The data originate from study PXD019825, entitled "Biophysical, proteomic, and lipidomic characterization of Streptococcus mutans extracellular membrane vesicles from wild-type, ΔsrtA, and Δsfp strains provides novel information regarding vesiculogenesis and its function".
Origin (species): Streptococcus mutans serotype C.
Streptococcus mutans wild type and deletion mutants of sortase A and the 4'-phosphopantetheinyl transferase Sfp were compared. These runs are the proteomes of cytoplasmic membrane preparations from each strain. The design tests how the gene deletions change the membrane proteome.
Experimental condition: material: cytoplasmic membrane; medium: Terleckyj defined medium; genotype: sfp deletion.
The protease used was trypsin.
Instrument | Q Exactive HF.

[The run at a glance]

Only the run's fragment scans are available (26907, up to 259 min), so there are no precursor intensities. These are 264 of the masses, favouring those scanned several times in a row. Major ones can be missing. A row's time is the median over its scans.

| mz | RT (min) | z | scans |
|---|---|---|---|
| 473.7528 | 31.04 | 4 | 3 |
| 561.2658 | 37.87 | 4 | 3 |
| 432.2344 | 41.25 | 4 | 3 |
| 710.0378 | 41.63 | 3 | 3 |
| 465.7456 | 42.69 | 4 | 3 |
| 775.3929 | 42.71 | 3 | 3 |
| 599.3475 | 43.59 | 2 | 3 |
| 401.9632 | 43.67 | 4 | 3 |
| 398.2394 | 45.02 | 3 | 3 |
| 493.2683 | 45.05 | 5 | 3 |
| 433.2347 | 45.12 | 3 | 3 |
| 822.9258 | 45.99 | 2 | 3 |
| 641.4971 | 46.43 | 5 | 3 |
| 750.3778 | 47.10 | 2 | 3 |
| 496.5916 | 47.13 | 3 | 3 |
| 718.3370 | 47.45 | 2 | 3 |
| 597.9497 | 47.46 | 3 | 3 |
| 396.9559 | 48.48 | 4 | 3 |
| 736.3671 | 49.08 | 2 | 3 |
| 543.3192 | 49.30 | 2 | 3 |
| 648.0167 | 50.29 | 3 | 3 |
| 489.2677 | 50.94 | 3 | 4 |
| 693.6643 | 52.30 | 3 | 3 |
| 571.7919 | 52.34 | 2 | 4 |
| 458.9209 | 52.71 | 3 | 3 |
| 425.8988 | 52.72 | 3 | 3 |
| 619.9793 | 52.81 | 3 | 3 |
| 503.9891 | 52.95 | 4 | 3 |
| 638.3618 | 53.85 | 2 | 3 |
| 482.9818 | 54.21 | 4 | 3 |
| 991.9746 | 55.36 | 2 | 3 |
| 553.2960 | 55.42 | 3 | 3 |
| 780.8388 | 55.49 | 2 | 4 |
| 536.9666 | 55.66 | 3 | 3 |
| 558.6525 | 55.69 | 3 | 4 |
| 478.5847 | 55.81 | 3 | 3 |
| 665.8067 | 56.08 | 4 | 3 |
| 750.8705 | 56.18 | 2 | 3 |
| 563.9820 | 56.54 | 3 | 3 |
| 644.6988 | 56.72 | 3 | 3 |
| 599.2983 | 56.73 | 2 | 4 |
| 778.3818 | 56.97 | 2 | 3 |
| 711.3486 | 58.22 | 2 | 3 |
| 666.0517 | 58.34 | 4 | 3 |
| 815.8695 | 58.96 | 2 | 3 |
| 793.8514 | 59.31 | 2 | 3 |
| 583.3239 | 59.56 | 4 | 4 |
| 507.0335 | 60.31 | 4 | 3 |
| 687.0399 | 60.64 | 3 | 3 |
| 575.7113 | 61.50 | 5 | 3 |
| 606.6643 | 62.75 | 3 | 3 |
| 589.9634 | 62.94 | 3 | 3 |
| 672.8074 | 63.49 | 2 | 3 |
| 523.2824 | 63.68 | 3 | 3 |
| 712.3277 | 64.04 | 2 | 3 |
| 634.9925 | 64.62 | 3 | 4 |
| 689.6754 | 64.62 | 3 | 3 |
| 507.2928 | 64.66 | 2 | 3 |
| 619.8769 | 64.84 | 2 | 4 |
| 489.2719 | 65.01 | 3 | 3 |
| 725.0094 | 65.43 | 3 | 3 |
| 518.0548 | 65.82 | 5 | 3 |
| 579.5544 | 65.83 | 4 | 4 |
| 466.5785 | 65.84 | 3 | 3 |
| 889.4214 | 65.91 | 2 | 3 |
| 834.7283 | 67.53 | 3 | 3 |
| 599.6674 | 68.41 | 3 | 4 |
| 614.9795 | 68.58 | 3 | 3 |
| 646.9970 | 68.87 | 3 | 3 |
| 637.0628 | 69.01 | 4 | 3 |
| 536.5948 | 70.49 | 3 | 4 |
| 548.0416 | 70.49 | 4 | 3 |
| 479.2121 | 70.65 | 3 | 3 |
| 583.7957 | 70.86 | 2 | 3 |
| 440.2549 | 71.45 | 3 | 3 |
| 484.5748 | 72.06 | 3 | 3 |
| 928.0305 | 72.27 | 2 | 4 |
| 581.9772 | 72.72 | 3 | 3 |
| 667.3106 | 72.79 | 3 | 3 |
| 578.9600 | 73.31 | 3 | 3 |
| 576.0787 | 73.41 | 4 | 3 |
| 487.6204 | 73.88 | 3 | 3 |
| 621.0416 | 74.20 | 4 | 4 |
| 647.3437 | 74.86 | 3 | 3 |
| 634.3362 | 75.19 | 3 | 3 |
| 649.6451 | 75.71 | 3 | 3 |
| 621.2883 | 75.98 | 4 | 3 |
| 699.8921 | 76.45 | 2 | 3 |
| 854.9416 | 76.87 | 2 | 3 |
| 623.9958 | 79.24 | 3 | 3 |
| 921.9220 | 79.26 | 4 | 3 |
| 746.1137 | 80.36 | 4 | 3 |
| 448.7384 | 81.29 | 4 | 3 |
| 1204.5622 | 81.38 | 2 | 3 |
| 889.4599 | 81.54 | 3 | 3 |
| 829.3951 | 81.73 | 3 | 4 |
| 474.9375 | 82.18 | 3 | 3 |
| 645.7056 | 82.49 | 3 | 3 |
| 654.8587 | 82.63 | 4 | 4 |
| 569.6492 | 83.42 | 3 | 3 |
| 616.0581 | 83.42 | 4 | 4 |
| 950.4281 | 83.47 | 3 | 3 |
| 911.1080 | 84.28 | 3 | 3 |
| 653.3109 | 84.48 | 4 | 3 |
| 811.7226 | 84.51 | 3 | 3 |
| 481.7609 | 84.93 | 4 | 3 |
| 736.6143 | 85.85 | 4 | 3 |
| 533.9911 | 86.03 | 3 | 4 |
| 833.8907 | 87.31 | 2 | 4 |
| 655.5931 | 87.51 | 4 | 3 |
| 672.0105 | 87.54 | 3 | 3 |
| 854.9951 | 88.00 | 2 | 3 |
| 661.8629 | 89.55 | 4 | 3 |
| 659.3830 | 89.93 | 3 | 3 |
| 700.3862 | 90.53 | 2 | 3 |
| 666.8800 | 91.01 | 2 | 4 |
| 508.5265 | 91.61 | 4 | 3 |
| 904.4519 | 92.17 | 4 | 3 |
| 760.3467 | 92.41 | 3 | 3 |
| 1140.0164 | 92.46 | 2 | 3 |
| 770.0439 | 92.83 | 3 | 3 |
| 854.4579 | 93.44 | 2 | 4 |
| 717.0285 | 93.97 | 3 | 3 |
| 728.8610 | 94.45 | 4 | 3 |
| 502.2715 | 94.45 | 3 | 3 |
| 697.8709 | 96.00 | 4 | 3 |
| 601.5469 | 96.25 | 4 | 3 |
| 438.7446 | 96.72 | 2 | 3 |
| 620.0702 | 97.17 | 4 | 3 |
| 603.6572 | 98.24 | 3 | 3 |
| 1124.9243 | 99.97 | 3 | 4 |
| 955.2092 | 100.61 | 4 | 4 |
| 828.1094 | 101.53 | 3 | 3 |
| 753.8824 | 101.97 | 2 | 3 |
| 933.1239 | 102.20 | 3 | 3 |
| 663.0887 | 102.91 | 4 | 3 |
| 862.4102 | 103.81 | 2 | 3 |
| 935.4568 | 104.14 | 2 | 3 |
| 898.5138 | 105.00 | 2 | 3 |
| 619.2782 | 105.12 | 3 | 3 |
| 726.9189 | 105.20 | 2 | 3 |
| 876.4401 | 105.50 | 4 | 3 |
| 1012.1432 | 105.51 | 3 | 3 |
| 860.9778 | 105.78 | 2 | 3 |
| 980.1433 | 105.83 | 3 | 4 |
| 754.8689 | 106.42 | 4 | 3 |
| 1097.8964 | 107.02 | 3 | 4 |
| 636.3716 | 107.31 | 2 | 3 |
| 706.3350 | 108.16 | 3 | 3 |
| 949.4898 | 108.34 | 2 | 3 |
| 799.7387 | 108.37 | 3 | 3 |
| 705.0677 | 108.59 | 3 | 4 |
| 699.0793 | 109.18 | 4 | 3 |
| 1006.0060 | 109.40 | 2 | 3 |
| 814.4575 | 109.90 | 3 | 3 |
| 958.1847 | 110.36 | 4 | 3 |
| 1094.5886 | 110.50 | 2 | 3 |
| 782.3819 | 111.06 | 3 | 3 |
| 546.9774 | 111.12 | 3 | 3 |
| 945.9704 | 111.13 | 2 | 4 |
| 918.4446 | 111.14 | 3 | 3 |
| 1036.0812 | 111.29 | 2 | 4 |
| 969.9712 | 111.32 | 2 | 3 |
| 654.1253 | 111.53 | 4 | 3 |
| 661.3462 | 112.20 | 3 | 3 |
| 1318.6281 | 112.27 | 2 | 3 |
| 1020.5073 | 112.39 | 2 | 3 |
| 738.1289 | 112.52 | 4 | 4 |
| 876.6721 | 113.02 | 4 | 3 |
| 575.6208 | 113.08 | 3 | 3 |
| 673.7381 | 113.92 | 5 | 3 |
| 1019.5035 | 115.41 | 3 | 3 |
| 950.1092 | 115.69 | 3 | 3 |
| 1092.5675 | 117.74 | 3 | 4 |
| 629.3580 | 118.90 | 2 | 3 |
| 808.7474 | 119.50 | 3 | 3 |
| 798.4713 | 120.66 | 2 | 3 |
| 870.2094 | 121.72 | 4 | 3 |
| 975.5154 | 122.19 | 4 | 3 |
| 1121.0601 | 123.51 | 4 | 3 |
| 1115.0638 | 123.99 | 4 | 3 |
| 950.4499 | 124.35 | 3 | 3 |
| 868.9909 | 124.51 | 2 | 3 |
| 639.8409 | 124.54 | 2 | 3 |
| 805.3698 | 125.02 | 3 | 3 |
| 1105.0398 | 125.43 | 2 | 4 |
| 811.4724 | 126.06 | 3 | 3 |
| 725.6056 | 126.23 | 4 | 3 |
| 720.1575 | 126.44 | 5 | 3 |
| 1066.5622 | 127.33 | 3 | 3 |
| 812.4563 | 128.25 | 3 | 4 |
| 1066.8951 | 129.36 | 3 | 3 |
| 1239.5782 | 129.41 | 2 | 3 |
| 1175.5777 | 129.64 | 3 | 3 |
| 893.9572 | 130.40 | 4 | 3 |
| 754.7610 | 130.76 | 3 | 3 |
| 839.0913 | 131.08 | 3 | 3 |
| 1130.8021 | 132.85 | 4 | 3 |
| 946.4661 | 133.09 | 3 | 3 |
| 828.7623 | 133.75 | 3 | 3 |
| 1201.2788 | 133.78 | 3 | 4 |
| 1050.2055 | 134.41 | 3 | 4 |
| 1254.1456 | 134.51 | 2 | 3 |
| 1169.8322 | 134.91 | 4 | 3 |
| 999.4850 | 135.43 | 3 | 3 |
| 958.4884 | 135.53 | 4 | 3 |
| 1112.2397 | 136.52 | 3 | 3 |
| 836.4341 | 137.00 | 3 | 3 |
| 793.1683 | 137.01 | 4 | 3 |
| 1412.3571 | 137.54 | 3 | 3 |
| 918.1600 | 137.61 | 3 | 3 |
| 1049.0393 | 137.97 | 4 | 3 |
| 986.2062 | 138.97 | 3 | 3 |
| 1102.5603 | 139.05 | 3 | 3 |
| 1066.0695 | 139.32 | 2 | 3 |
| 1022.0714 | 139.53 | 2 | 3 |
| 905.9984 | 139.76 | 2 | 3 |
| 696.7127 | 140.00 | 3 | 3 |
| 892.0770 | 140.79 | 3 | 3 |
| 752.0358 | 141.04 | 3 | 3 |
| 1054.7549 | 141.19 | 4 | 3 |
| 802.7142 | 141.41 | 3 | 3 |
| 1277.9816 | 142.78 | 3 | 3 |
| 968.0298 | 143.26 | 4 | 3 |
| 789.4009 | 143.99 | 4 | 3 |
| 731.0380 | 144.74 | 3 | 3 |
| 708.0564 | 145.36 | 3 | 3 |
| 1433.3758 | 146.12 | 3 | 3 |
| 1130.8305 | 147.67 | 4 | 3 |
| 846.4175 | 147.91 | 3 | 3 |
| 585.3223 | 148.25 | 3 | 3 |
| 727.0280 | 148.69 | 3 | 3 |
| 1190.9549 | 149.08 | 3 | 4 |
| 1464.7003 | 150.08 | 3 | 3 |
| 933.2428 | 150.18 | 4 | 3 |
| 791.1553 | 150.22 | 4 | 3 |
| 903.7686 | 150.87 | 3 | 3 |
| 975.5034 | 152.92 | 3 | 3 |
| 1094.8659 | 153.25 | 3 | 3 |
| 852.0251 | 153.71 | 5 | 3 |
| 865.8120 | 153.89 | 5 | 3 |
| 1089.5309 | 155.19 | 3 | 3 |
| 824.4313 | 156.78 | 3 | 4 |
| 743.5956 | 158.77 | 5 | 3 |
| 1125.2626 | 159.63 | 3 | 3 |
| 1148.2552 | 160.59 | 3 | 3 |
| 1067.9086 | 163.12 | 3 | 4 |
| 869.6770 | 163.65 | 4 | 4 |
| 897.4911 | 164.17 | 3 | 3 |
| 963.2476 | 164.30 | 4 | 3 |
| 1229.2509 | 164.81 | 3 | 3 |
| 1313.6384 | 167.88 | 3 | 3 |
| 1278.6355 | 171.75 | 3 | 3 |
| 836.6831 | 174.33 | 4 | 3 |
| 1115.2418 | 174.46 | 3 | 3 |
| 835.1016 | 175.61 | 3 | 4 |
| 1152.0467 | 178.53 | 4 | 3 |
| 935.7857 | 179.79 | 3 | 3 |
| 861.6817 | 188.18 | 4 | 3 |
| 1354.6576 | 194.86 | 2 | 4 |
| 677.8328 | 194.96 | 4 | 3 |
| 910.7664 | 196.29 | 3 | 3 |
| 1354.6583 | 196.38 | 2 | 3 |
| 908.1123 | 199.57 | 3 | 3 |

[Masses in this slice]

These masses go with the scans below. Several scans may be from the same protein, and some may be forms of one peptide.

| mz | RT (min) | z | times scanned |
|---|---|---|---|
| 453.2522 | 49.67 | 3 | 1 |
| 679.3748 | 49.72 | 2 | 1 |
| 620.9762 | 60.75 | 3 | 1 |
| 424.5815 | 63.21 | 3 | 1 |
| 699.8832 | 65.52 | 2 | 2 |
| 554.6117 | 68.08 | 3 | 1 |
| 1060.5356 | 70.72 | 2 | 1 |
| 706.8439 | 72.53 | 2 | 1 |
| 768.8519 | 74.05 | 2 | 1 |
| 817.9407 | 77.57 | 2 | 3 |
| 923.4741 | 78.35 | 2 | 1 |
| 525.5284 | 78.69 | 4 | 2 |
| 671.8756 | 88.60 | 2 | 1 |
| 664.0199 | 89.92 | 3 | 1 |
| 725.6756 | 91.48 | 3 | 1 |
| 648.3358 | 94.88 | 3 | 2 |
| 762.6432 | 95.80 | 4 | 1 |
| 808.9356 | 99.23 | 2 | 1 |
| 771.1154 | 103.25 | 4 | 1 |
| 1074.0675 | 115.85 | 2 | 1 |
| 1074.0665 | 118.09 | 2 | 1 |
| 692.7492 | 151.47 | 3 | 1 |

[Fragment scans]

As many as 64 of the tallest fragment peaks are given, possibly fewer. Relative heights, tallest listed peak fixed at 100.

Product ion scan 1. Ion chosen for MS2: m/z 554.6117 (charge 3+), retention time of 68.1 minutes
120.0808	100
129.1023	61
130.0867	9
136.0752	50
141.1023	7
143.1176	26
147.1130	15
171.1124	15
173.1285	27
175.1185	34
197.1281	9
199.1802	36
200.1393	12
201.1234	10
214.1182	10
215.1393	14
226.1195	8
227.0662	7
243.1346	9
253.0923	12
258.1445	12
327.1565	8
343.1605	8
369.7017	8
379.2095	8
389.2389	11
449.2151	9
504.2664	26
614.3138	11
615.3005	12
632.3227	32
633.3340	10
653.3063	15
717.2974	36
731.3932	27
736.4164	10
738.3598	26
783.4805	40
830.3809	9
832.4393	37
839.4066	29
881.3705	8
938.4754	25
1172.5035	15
Match: M[+15.9949]IDHFGITVQDLEK
Confidence in the match: almost certain
From: VOC domain-containing protein (SMU_1681c, Q8DSS8)
Peak assignments:
120.0808	100	Imm-F
129.1023	61	y1-H2O
130.0867	9	y1-NH3
136.0752	50	unknown
141.1023	7	unknown
143.1176	26	unknown
147.1130	15	y1
171.1124	15	unknown
173.1285	27	unknown
175.1185	34	unknown
197.1281	9	b2-CH4SO
199.1802	36	unknown
200.1393	12	unknown
201.1234	10	unknown
214.1182	10	unknown
215.1393	14	unknown
226.1195	8	unknown
227.0662	7	unknown
243.1346	9	unknown
253.0923	12	unknown
258.1445	12	y2-H2O
327.1565	8	unknown
343.1605	8	internal VQD
369.7017	8	unknown
379.2095	8	unknown
389.2389	11	y3
449.2151	9	b4-CH4SO
504.2664	26	y4
614.3138	11	y5-H2O
615.3005	12	y5-NH3
632.3227	32	y5
633.3340	10	unknown
653.3063	15	b6-CH4SO
717.2974	36	b6
731.3932	27	y6
736.4164	10	unknown
738.3598	26	unknown
783.4805	40	unknown
830.3809	9	b7
832.4393	37	y7
839.4066	29	unknown
881.3705	8	unknown
938.4754	25	unknown
1172.5035	15	unknown

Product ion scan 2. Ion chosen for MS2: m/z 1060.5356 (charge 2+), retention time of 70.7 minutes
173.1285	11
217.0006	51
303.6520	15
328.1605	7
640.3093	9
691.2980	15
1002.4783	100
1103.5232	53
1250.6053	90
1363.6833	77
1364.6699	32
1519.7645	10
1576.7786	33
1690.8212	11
Match: TITGANGGVVFTPTISNDEAR
Confidence in the match: about even
From: Purine operon repressor (purR, Q8DVV6), if the peptide is right
Peak assignments:
173.1285	11	unknown
217.0006	51	unknown
303.6520	15	unknown
328.1605	7	internal NGGV
640.3093	9	unknown
691.2980	15	y6
1002.4783	100	y9
1103.5232	53	y10
1250.6053	90	y11
1363.6833	77	unknown
1364.6699	32	unknown
1519.7645	10	unknown
1576.7786	33	unknown
1690.8212	11	unknown

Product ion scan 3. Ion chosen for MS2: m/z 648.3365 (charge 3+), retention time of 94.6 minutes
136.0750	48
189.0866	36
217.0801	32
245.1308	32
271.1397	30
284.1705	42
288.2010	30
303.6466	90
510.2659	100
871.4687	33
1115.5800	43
Match: SENGVIIDPFFLTPEHK
Confidence in the match: highly likely
From: Inosine-5'-monophosphate dehydrogenase (guaB, A0AAX1K1D5)
Peak assignments:
136.0750	48	unknown
189.0866	36	a2
217.0801	32	b2
245.1308	32	unknown
271.1397	30	internal NGV
284.1705	42	y2
288.2010	30	unknown
303.6466	90	unknown
510.2659	100	y4
871.4687	33	y7
1115.5800	43	y9

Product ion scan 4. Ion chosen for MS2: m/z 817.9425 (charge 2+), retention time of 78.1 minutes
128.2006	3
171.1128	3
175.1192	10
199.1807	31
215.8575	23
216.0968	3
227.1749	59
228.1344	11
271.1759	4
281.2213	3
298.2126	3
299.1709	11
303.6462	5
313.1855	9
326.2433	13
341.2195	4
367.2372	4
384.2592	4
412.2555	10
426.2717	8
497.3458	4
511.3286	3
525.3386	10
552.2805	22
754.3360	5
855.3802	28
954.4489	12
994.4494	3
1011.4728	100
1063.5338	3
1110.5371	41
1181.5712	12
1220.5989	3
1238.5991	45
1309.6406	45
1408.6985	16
Match: LLVAGAVGVTSDTFER
Confidence in the match: almost certain
From: Inosine-5'-monophosphate dehydrogenase (guaB, A0AAX1K1D5)
Peak assignments:
128.2006	3	unknown
171.1128	3	internal VA
175.1192	10	y1
199.1807	31	a2
215.8575	23	unknown
216.0968	3	unknown
227.1749	59	b2
228.1344	11	internal VAG
271.1759	4	unknown
281.2213	3	unknown
298.2126	3	unknown
299.1709	11	internal VAGA
303.6462	5	unknown
313.1855	9	unknown
326.2433	13	b3
341.2195	4	internal LVAG
367.2372	4	unknown
384.2592	4	unknown
412.2555	10	unknown
426.2717	8	unknown
497.3458	4	a6
511.3286	3	unknown
525.3386	10	b6
552.2805	22	y4
754.3360	5	y6
855.3802	28	y7
954.4489	12	y8
994.4494	3	y9-NH3
1011.4728	100	y9
1063.5338	3	unknown
1110.5371	41	y10
1181.5712	12	y11
1220.5989	3	y12-H2O
1238.5991	45	y12
1309.6406	45	y13
1408.6985	16	y14

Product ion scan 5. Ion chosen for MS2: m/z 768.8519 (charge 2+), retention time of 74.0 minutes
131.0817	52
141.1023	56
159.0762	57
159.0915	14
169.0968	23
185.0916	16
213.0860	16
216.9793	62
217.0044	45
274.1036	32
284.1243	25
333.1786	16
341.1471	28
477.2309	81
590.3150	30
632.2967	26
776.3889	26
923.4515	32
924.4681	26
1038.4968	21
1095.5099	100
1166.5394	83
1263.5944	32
Match: SADPAGDFWLGSGEK
Confidence in the match: almost certain
From: VOC domain-containing protein (SMU_1681c, Q8DSS8)
Peak assignments:
131.0817	52	a2
141.1023	56	internal PA-CO
159.0762	57	b2
159.0915	14	Imm-W
169.0968	23	internal PA
185.0916	16	internal DP-CO
213.0860	16	internal DP
216.9793	62	unknown
217.0044	45	unknown
274.1036	32	b3
284.1243	25	internal ADP
333.1786	16	y3
341.1471	28	internal DPAG
477.2309	81	y5
590.3150	30	y6
632.2967	26	y12^2
776.3889	26	y7
923.4515	32	y8
924.4681	26	unknown
1038.4968	21	y9
1095.5099	100	y10
1166.5394	83	y11
1263.5944	32	y12

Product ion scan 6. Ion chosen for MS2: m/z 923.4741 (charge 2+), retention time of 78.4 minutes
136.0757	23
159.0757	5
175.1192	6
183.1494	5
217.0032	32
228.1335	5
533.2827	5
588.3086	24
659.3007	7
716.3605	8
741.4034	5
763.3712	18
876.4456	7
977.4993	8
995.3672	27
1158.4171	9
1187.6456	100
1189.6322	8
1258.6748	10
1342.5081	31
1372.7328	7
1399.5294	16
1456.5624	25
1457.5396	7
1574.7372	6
Match: SAIDSNAPITITEGGMIR
Confidence in the match: almost certain
From: DNA mismatch repair protein MutS (mutS, Q8DRW8)
Peak assignments:
136.0757	23	unknown
159.0757	5	b2
175.1192	6	y1
183.1494	5	unknown
217.0032	32	unknown
228.1335	5	unknown
533.2827	5	y5
588.3086	24	unknown
659.3007	7	b7
716.3605	8	unknown
741.4034	5	unknown
763.3712	18	y7
876.4456	7	y8
977.4993	8	y9
995.3672	27	unknown
1158.4171	9	unknown
1187.6456	100	y11
1189.6322	8	unknown
1258.6748	10	y12
1342.5081	31	unknown
1372.7328	7	y13
1399.5294	16	unknown
1456.5624	25	unknown
1457.5396	7	unknown
1574.7372	6	unknown

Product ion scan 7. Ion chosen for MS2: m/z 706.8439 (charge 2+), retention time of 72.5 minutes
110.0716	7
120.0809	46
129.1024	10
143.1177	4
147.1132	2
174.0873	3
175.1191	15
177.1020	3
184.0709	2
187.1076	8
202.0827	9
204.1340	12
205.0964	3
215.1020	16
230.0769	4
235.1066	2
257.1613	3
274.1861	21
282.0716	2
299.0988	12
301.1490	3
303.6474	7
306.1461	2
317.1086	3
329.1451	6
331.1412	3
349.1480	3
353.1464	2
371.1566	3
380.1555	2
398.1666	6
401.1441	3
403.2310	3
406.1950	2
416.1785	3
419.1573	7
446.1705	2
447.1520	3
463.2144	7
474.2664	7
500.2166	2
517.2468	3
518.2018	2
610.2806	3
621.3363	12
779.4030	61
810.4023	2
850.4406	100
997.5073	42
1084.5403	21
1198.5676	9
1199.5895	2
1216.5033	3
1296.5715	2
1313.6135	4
Match: VDNSFAASFAEVR
Confidence in the match: almost certain
From: VOC domain-containing protein (SMU_1681c, Q8DSS8)
Peak assignments:
110.0716	7	unknown
120.0809	46	Imm-F
129.1024	10	unknown
143.1177	4	unknown
147.1132	2	unknown
174.0873	3	internal NS-CO
175.1191	15	y1
177.1020	3	unknown
184.0709	2	internal NS-H2O
187.1076	8	a2
202.0827	9	internal NS
204.1340	12	unknown
205.0964	3	unknown
215.1020	16	b2
230.0769	4	internal DN
235.1066	2	internal SF
257.1613	3	y2-NH3
274.1861	21	y2
282.0716	2	unknown
299.0988	12	internal DNS-H2O
301.1490	3	a3
303.6474	7	unknown
306.1461	2	internal SFA
317.1086	3	internal DNS
329.1451	6	b3
331.1412	3	internal NSF-H2O
349.1480	3	internal NSF
353.1464	2	unknown
371.1566	3	unknown
380.1555	2	unknown
398.1666	6	b4-H2O
401.1441	3	unknown
403.2310	3	y3
406.1950	2	unknown
416.1785	3	b4
419.1573	7	unknown
446.1705	2	unknown
447.1520	3	unknown
463.2144	7	unknown
474.2664	7	y4
500.2166	2	unknown
517.2468	3	unknown
518.2018	2	unknown
610.2806	3	unknown
621.3363	12	y5
779.4030	61	y7
810.4023	2	unknown
850.4406	100	y8
997.5073	42	y9
1084.5403	21	y10
1198.5676	9	unknown
1199.5895	2	unknown
1216.5033	3	unknown
1296.5715	2	y12-NH3
1313.6135	4	y12
Likely co-fragmented peptide: FGINGSGMHC[+57.0215]NMSLFGSDGK, 3+, precursor 705.97. Ions: y1 147.1132, y2 204.1340, b2 205.0964, y4 406.1950, y5 463.2144, y6 610.2806, y8 810.4023

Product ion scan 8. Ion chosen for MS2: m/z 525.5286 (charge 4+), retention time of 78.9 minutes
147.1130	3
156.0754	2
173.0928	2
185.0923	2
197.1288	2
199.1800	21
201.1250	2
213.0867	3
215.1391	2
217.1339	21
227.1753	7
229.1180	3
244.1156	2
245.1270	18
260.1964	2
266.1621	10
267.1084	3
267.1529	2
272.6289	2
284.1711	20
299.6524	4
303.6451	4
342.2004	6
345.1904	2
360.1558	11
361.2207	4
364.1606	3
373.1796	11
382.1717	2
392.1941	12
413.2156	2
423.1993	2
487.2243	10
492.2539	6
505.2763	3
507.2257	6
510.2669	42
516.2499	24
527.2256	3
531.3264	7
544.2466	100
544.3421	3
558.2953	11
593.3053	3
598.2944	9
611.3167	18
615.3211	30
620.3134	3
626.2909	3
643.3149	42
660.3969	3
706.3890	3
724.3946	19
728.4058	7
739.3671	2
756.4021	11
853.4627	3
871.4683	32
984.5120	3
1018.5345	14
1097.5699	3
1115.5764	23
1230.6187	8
Compared with scan 3, the neutral mass is about 156.10 Da heavier. Shared peaks include scan 3's y2, y4, y7 and y9. Moved by the same mass: that scan's b2 to 373.1796 (b3 here).
Match: RSENGVIIDPFFLTPEHK
Confidence in the match: almost certain
From: Inosine-5'-monophosphate dehydrogenase (guaB, A0AAX1K1D5)
Peak assignments:
147.1130	3	y1
156.0754	2	unknown
173.0928	2	unknown
185.0923	2	internal DP-CO
197.1288	2	internal LT-H2O
199.1800	21	internal II-CO
201.1250	2	internal ID-CO
213.0867	3	internal DP
215.1391	2	internal LT
217.1339	21	internal PF-CO
227.1753	7	internal II
229.1180	3	internal ID
244.1156	2	b4^2
245.1270	18	internal PF
260.1964	2	unknown
266.1621	10	y2-H2O
267.1084	3	internal EH
267.1529	2	unknown
272.6289	2	b5^2
284.1711	20	y2
299.6524	4	unknown
303.6451	4	unknown
342.2004	6	internal IID
345.1904	2	a3
360.1558	11	internal DPF
361.2207	4	unknown
364.1606	3	internal PEH
373.1796	11	b3
382.1717	2	unknown
392.1941	12	internal PFF
413.2156	2	y3
423.1993	2	unknown
487.2243	10	b4
492.2539	6	y4-H2O
505.2763	3	unknown
507.2257	6	internal DPFF
510.2669	42	y4
516.2499	24	a5
527.2256	3	b5-NH3
531.3264	7	unknown
544.2466	100	b5
544.3421	3	unknown
558.2953	11	y9^2
593.3053	3	y5-H2O
598.2944	9	unknown
611.3167	18	y5
615.3211	30	a6
620.3134	3	unknown
626.2909	3	b6-NH3
643.3149	42	b6
660.3969	3	unknown
706.3890	3	y6-H2O
724.3946	19	y6
728.4058	7	a7
739.3671	2	b7-NH3
756.4021	11	b7
853.4627	3	y7-H2O
871.4683	32	y7
984.5120	3	b9
1018.5345	14	y8
1097.5699	3	y9-H2O
1115.5764	23	y9
1230.6187	8	y10

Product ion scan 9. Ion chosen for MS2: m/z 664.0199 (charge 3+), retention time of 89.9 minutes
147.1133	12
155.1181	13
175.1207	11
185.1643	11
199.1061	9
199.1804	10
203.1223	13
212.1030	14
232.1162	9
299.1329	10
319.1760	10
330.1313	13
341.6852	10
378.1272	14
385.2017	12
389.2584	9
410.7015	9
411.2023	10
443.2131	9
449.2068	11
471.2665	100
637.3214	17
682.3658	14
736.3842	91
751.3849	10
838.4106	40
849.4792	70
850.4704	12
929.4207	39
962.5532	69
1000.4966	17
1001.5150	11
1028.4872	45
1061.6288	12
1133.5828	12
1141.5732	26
Match: RSLNPNSC[+57.0215]VLIVDDFLK
Confidence in the match: almost certain
From: Purine operon repressor (purR, Q8DVV6)
Peak assignments:
147.1133	12	y1
155.1181	13	unknown
175.1207	11	unknown
185.1643	11	unknown
199.1061	9	unknown
199.1804	10	unknown
203.1223	13	unknown
212.1030	14	internal NP
232.1162	9	unknown
299.1329	10	internal PNS
319.1760	10	unknown
330.1313	13	internal VDD
341.6852	10	b6^2
378.1272	14	internal DDF
385.2017	12	b7^2
389.2584	9	unknown
410.7015	9	unknown
411.2023	10	unknown
443.2131	9	internal IVDD
449.2068	11	unknown
471.2665	100	b4
637.3214	17	y5
682.3658	14	b6
736.3842	91	y6
751.3849	10	b7-H2O
838.4106	40	unknown
849.4792	70	y7
850.4704	12	unknown
929.4207	39	b8
962.5532	69	y8
1000.4966	17	a9
1001.5150	11	unknown
1028.4872	45	b9
1061.6288	12	y9
1133.5828	12	unknown
1141.5732	26	b10

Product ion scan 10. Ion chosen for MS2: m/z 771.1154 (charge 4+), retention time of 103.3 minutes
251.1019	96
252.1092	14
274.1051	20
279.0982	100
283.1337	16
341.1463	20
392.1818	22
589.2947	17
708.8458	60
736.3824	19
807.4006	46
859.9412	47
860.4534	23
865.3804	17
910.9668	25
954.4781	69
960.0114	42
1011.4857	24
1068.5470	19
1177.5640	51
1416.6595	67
Match: SADPAGDFWLGSGEKFPPMHFAFNAQTR
Confidence in the match: highly likely
From: VOC domain-containing protein (SMU_1681c, Q8DSS8)
Peak assignments:
251.1019	96	unknown
252.1092	14	unknown
274.1051	20	b3
279.0982	100	unknown
283.1337	16	unknown
341.1463	20	internal DPAG
392.1818	22	unknown
589.2947	17	y5
708.8458	60	y12^2
736.3824	19	y6
807.4006	46	y7
859.9412	47	unknown
860.4534	23	unknown
865.3804	17	unknown
910.9668	25	y15^2
954.4781	69	y8
960.0114	42	unknown
1011.4857	24	y18^2
1068.5470	19	unknown
1177.5640	51	unknown
1416.6595	67	y12

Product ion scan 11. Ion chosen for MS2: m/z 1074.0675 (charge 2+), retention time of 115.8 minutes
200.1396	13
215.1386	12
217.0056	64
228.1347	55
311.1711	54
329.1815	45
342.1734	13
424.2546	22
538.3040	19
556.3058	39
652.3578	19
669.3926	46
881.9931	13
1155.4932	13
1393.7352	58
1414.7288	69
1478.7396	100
Match: NLTLNIPIITAAM[+15.9949]DTVTDSK
Confidence in the match: about even
From: Inosine-5'-monophosphate dehydrogenase (guaB, A0AAX1K1D5), if the peptide is right
Peak assignments:
200.1396	13	a2
215.1386	12	internal LT
217.0056	64	unknown
228.1347	55	b2
311.1711	54	b3-H2O
329.1815	45	b3
342.1734	13	unknown
424.2546	22	b4-H2O
538.3040	19	unknown
556.3058	39	b5
652.3578	19	unknown
669.3926	46	b6
881.9931	13	unknown
1155.4932	13	unknown
1393.7352	58	unknown
1414.7288	69	unknown
1478.7396	100	y14

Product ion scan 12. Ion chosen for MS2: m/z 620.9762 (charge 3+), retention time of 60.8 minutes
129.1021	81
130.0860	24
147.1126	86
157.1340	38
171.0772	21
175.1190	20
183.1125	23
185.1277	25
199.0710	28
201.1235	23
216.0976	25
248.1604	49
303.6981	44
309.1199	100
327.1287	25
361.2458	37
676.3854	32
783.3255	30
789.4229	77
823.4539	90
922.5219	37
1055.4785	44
Match: unassigned

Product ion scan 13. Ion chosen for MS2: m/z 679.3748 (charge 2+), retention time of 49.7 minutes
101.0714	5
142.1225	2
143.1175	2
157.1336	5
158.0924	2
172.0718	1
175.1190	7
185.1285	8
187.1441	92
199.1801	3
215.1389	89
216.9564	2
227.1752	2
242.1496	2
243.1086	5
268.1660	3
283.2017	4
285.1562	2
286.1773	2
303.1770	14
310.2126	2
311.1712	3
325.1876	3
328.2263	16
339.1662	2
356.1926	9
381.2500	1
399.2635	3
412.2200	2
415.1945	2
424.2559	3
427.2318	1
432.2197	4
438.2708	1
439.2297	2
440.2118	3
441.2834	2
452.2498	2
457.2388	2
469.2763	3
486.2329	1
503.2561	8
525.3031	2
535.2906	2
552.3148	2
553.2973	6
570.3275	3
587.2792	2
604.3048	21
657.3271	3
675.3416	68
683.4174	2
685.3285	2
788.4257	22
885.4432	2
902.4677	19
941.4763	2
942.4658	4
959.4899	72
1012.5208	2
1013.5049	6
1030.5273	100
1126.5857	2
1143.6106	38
Match: TLIAGNIATAEGAR
Confidence in the match: almost certain
From: Inosine-5'-monophosphate dehydrogenase (guaB, A0AAX1K1D5)
Peak assignments:
101.0714	5	unknown
142.1225	2	unknown
143.1175	2	unknown
157.1336	5	internal IA-CO
158.0924	2	y1-NH3
172.0718	1	internal GN
175.1190	7	y1
185.1285	8	internal IA
187.1441	92	a2
199.1801	3	internal LI-CO
215.1389	89	b2
216.9564	2	unknown
227.1752	2	internal LI
242.1496	2	internal IAG
243.1086	5	internal AGN
268.1660	3	internal IAT-H2O
283.2017	4	unknown
285.1562	2	internal GNI
286.1773	2	internal IAT
303.1770	14	y3
310.2126	2	b3-H2O
311.1712	3	unknown
325.1876	3	unknown
328.2263	16	b3
339.1662	2	unknown
356.1926	9	internal IAGN
381.2500	1	b4-H2O
399.2635	3	b4
412.2200	2	unknown
415.1945	2	y4-NH3
424.2559	3	unknown
427.2318	1	unknown
432.2197	4	y4
438.2708	1	b5-H2O
439.2297	2	unknown
440.2118	3	unknown
441.2834	2	unknown
452.2498	2	unknown
457.2388	2	unknown
469.2763	3	unknown
486.2329	1	y5-NH3
503.2561	8	y5
525.3031	2	unknown
535.2906	2	unknown
552.3148	2	b6-H2O
553.2973	6	b6-NH3
570.3275	3	b6
587.2792	2	y6-NH3
604.3048	21	y6
657.3271	3	y7-H2O
675.3416	68	y7
683.4174	2	unknown
685.3285	2	unknown
788.4257	22	y8
885.4432	2	y9-NH3
902.4677	19	y9
941.4763	2	y10-H2O
942.4658	4	y10-NH3
959.4899	72	y10
1012.5208	2	y11-H2O
1013.5049	6	y11-NH3
1030.5273	100	y11
1126.5857	2	y12-NH3
1143.6106	38	y12

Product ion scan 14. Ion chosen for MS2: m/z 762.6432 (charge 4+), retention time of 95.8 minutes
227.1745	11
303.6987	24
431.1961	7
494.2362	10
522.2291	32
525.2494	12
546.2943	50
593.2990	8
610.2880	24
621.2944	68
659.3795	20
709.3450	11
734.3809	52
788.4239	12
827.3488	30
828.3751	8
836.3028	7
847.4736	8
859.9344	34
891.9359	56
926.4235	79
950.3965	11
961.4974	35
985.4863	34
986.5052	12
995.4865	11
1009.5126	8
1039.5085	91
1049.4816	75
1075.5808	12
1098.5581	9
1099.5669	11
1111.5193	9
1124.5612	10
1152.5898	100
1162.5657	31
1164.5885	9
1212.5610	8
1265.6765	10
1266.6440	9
Match: KGYTFDDVLLIPAESHVLPNEVSM[+15.9949]QTK
Confidence in the match: highly likely
From: Inosine-5'-monophosphate dehydrogenase (guaB, A0AAX1K1D5)
Peak assignments:
227.1745	11	internal LL
303.6987	24	unknown
431.1961	7	unknown
494.2362	10	unknown
522.2291	32	internal PAESH
525.2494	12	y9^2
546.2943	50	unknown
593.2990	8	unknown
610.2880	24	y5
621.2944	68	internal PAESHV
659.3795	20	unknown
709.3450	11	y6
734.3809	52	unknown
788.4239	12	unknown
827.3488	30	b7
828.3751	8	unknown
836.3028	7	unknown
847.4736	8	unknown
859.9344	34	y16-CH4SO^2
891.9359	56	y16^2
926.4235	79	b8
950.3965	11	unknown
961.4974	35	unknown
985.4863	34	y9-CH4SO
986.5052	12	unknown
995.4865	11	unknown
1009.5126	8	unknown
1039.5085	91	b9
1049.4816	75	y9
1075.5808	12	unknown
1098.5581	9	unknown
1099.5669	11	unknown
1111.5193	9	unknown
1124.5612	10	unknown
1152.5898	100	b10
1162.5657	31	y10
1164.5885	9	unknown
1212.5610	8	unknown
1265.6765	10	b11
1266.6440	9	unknown

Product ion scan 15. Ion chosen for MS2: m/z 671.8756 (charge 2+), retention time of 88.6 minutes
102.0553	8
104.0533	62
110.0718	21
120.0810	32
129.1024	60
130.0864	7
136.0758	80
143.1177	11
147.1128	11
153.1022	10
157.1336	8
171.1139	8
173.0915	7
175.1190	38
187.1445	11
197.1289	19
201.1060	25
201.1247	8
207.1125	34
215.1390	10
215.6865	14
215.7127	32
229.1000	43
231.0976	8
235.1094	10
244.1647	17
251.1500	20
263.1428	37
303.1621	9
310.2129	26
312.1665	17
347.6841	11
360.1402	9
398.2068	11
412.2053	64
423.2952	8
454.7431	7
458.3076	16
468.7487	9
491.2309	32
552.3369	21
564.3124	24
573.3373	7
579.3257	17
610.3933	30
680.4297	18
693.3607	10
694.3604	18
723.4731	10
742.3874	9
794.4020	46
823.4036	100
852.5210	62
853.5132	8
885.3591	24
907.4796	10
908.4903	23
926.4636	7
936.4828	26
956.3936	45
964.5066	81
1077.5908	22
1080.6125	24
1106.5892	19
Match: no confident match

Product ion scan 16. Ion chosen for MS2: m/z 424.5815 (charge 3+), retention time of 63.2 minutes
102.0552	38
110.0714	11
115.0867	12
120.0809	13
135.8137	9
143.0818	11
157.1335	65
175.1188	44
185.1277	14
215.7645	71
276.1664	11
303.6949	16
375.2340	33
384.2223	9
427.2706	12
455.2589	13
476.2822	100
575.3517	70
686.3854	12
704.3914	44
Match: ALAAAGLEVTSIR
Confidence in the match: almost certain
From: Small ribosomal subunit protein uS11 (rpsK, P59378)
Peak assignments:
102.0552	38	Imm-E
110.0714	11	unknown
115.0867	12	internal AA-CO
120.0809	13	unknown
135.8137	9	unknown
143.0818	11	internal AA
157.1335	65	a2
175.1188	44	y1
185.1277	14	b2
215.7645	71	unknown
276.1664	11	unknown
303.6949	16	unknown
375.2340	33	y3
384.2223	9	unknown
427.2706	12	unknown
455.2589	13	b6
476.2822	100	y4
575.3517	70	y5
686.3854	12	y6-H2O
704.3914	44	y6

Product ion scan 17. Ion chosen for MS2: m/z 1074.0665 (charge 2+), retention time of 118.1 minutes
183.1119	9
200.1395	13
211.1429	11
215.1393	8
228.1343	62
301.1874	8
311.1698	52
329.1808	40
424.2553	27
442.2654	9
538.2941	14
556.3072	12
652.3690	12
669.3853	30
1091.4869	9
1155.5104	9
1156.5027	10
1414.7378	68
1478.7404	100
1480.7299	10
Match: NLTLNIPIITAAM[+15.9949]DTVTDSK
Confidence in the match: highly likely
From: Inosine-5'-monophosphate dehydrogenase (guaB, A0AAX1K1D5)
Peak assignments:
183.1119	9	unknown
200.1395	13	a2
211.1429	11	internal IP
215.1393	8	internal LT
228.1343	62	b2
301.1874	8	a3
311.1698	52	b3-H2O
329.1808	40	b3
424.2553	27	b4-H2O
442.2654	9	b4
538.2941	14	b5-H2O
556.3072	12	b5
652.3690	12	b6-NH3
669.3853	30	b6
1091.4869	9	unknown
1155.5104	9	y11
1156.5027	10	unknown
1414.7378	68	y14-CH4SO
1478.7404	100	y14
1480.7299	10	unknown

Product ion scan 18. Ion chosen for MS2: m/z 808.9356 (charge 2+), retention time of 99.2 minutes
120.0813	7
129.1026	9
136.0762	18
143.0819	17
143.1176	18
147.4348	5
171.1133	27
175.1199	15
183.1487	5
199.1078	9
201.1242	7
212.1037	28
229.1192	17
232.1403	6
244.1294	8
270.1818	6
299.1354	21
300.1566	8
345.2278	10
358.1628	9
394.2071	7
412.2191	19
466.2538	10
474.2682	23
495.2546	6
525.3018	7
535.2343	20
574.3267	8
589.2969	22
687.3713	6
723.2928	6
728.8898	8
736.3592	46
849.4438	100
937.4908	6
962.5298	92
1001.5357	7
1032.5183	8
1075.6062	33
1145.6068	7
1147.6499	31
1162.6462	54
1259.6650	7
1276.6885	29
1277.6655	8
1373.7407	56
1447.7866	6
Match: AATPNSLILFDELGR
Confidence in the match: almost certain
From: DNA mismatch repair protein MutS (mutS, Q8DRW8)
Peak assignments:
120.0813	7	Imm-F
129.1026	9	unknown
136.0762	18	unknown
143.0819	17	b2
143.1176	18	internal LG-CO
147.4348	5	unknown
171.1133	27	internal LG
175.1199	15	y1
183.1487	5	unknown
199.1078	9	internal TP
201.1242	7	internal SL
212.1037	28	internal PN
229.1192	17	unknown
232.1403	6	y2
244.1294	8	b3
270.1818	6	unknown
299.1354	21	internal PNS
300.1566	8	internal ELG
345.2278	10	y3
358.1628	9	internal DEL
394.2071	7	unknown
412.2191	19	internal PNSL
466.2538	10	unknown
474.2682	23	y4
495.2546	6	unknown
525.3018	7	internal PNSLI
535.2343	20	unknown
574.3267	8	unknown
589.2969	22	y5
687.3713	6	y12^2
723.2928	6	unknown
728.8898	8	y13-H2O^2
736.3592	46	y6
849.4438	100	y7
937.4908	6	unknown
962.5298	92	y8
1001.5357	7	unknown
1032.5183	8	unknown
1075.6062	33	y9
1145.6068	7	y10-NH3
1147.6499	31	unknown
1162.6462	54	y10
1259.6650	7	y11-NH3
1276.6885	29	y11
1277.6655	8	unknown
1373.7407	56	y12
1447.7866	6	unknown

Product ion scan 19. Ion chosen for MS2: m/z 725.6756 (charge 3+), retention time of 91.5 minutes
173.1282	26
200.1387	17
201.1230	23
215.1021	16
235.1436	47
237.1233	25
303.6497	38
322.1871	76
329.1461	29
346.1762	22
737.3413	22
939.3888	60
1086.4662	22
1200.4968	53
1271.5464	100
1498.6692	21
Match: VTYVDVNIANFSDYHDFR
Confidence in the match: highly likely
From: acylphosphatase (SMU_1725, Q8DSP9)
Peak assignments:
173.1282	26	a2
200.1387	17	unknown
201.1230	23	b2
215.1021	16	internal VD
235.1436	47	unknown
237.1233	25	unknown
303.6497	38	unknown
322.1871	76	y2
329.1461	29	internal DVN
346.1762	22	b3-H2O
737.3413	22	y5
939.3888	60	y7
1086.4662	22	y8
1200.4968	53	y9
1271.5464	100	y10
1498.6692	21	y12

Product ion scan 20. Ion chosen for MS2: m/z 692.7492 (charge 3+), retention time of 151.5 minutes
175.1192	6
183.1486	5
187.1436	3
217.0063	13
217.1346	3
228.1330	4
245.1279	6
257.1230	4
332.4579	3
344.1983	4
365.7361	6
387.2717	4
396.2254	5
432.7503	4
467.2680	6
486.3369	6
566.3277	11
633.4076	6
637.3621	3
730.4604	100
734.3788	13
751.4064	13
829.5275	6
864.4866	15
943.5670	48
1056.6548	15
Match: GVPLANAVANILNVPFVIVR
Confidence in the match: highly likely
From: Purine operon repressor (purR, Q8DVV6)
Peak assignments:
175.1192	6	y1
183.1486	5	unknown
187.1436	3	unknown
217.0063	13	unknown
217.1346	3	internal PF-CO
228.1330	4	internal NI
245.1279	6	internal PF
257.1230	4	internal ANA
332.4579	3	unknown
344.1983	4	internal VPF
365.7361	6	y6^2
387.2717	4	y3
396.2254	5	internal PLAN
432.7503	4	unknown
467.2680	6	unknown
486.3369	6	y4
566.3277	11	internal PLANAV
633.4076	6	y5
637.3621	3	unknown
730.4604	100	y6
734.3788	13	unknown
751.4064	13	unknown
829.5275	6	y7
864.4866	15	unknown
943.5670	48	y8
1056.6548	15	y9

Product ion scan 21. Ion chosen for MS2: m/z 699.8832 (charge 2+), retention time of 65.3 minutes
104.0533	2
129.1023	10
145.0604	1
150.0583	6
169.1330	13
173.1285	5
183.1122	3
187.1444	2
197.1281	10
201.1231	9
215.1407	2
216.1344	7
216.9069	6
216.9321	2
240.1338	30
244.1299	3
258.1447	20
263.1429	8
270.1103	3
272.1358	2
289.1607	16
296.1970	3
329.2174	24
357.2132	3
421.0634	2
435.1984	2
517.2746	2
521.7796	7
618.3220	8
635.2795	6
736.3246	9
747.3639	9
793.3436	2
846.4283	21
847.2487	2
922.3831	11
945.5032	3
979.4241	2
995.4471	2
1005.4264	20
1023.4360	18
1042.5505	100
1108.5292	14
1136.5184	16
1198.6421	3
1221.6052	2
Match: ISGVPVVETLDNR
Confidence in the match: almost certain
From: Inosine-5'-monophosphate dehydrogenase (guaB, A0AAX1K1D5)
Peak assignments:
104.0533	2	unknown
129.1023	10	unknown
145.0604	1	internal SG
150.0583	6	unknown
169.1330	13	internal VP-CO
173.1285	5	a2
183.1122	3	b2-H2O
187.1444	2	internal TL-CO
197.1281	10	internal VP
201.1231	9	b2
215.1407	2	internal TL
216.1344	7	unknown
216.9069	6	unknown
216.9321	2	unknown
240.1338	30	b3-H2O
244.1299	3	internal SGV
258.1447	20	b3
263.1429	8	unknown
270.1103	3	unknown
272.1358	2	y2-NH3
289.1607	16	y2
296.1970	3	internal VPV
329.2174	24	a4
357.2132	3	b4
421.0634	2	unknown
435.1984	2	unknown
517.2746	2	y4
521.7796	7	y9^2
618.3220	8	y5
635.2795	6	unknown
736.3246	9	unknown
747.3639	9	y6
793.3436	2	unknown
846.4283	21	y7
847.2487	2	unknown
922.3831	11	unknown
945.5032	3	y8
979.4241	2	unknown
995.4471	2	unknown
1005.4264	20	unknown
1023.4360	18	unknown
1042.5505	100	y9
1108.5292	14	unknown
1136.5184	16	unknown
1198.6421	3	y11
1221.6052	2	unknown

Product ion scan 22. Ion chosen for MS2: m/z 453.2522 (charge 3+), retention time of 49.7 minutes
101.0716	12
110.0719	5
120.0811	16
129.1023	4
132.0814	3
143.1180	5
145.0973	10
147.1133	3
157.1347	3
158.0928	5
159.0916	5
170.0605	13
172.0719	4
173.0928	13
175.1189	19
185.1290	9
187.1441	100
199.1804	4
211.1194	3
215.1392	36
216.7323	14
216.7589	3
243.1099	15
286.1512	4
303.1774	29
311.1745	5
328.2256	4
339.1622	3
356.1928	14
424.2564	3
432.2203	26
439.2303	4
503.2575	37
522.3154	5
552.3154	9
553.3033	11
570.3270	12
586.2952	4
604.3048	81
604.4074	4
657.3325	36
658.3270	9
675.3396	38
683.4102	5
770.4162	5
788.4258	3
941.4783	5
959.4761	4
The same neutral mass as scan 13, at another charge and at about the same time. Recurring here: that scan's b6, y1, y3, y4, y5, y6, y7 and y8.
Match: TLIAGNIATAEGAR
Confidence in the match: almost certain
From: Inosine-5'-monophosphate dehydrogenase (guaB, A0AAX1K1D5)
Peak assignments:
101.0716	12	unknown
110.0719	5	unknown
120.0811	16	unknown
129.1023	4	unknown
132.0814	3	unknown
143.1180	5	unknown
145.0973	10	internal AT-CO
147.1133	3	unknown
157.1347	3	internal IA-CO
158.0928	5	y1-NH3
159.0916	5	unknown
170.0605	13	unknown
172.0719	4	internal GN
173.0928	13	internal AT
175.1189	19	y1
185.1290	9	internal IA
187.1441	100	a2
199.1804	4	unknown
211.1194	3	unknown
215.1392	36	b2
216.7323	14	unknown
216.7589	3	unknown
243.1099	15	internal AGN
286.1512	4	y3-NH3
303.1774	29	y3
311.1745	5	unknown
328.2256	4	b3
339.1622	3	unknown
356.1928	14	internal IAGN
424.2564	3	unknown
432.2203	26	y4
439.2303	4	unknown
503.2575	37	y5
522.3154	5	unknown
552.3154	9	b6-H2O
553.3033	11	b6-NH3
570.3270	12	b6
586.2952	4	y6-H2O
604.3048	81	y6
604.4074	4	unknown
657.3325	36	y7-H2O
658.3270	9	unknown
675.3396	38	y7
683.4102	5	b7
770.4162	5	y8-H2O
788.4258	3	y8
941.4783	5	y10-H2O
959.4761	4	unknown

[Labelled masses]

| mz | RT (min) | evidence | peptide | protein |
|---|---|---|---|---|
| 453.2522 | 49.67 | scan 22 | TLIAGNIATAEGAR | guaB |
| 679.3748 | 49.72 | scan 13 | TLIAGNIATAEGAR | guaB |
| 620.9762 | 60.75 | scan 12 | not assigned | - |
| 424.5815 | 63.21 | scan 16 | ALAAAGLEVTSIR | rpsK |
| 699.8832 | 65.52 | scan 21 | ISGVPVVETLDNR | guaB |
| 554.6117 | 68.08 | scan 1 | M[+15.9949]IDHFGITVQDLEK | VOC domain-containing protein (Q8DSS8) |
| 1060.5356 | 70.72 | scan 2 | TITGANGGVVFTPTISNDEAR (uncertain) | purR, if the peptide is right |
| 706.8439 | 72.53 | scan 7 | VDNSFAASFAEVR | VOC domain-containing protein (Q8DSS8) |
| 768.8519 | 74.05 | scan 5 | SADPAGDFWLGSGEK | VOC domain-containing protein (Q8DSS8) |
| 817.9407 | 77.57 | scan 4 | LLVAGAVGVTSDTFER | guaB |
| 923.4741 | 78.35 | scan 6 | SAIDSNAPITITEGGMIR | mutS |
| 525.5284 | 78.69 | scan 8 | RSENGVIIDPFFLTPEHK | guaB |
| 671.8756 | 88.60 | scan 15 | not assigned | - |
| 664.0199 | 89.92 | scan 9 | RSLNPNSC[+57.0215]VLIVDDFLK | purR |
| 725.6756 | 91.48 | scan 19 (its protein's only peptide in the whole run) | VTYVDVNIANFSDYHDFR | acylphosphatase (Q8DSP9) (rests on one peptide) |
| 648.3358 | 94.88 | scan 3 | SENGVIIDPFFLTPEHK | guaB |
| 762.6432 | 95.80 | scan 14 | KGYTFDDVLLIPAESHVLPNEVSM[+15.9949]QTK | guaB |
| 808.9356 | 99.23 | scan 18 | AATPNSLILFDELGR | mutS |
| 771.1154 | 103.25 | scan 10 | SADPAGDFWLGSGEKFPPMHFAFNAQTR | VOC domain-containing protein (Q8DSS8) |
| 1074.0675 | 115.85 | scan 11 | NLTLNIPIITAAM[+15.9949]DTVTDSK (uncertain) | guaB, if the peptide is right |
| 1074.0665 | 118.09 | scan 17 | NLTLNIPIITAAM[+15.9949]DTVTDSK | guaB |
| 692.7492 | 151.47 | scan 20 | GVPLANAVANILNVPFVIVR | purR |

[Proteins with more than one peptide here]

- Scans 1, 5, 7 and 10: 4 peptides of VOC domain-containing protein (SMU_1681c, Q8DSS8). These scans cover residues 1-14 and 32-72 of its 124 residues.
- Scans 3, 4, 8, 13, 14, 17, 21 and 22: 7 peptides of Inosine-5'-monophosphate dehydrogenase (guaB, A0AAX1K1D5). These scans cover residues 11-37, 41-60, 92-109, 122-134, 223-238 and 277-290 of its 493 residues. Scan 11 may belong here too.
- Scans 6 and 18: 2 peptides of DNA mismatch repair protein MutS (mutS, Q8DRW8). These scans cover residues 396-413 and 671-685 of its 849 residues.
- Scans 9 and 20: 2 peptides of Purine operon repressor (purR, Q8DVV6). These scans cover residues 141-160 and 191-207 of its 271 residues. Scan 2 may belong here too.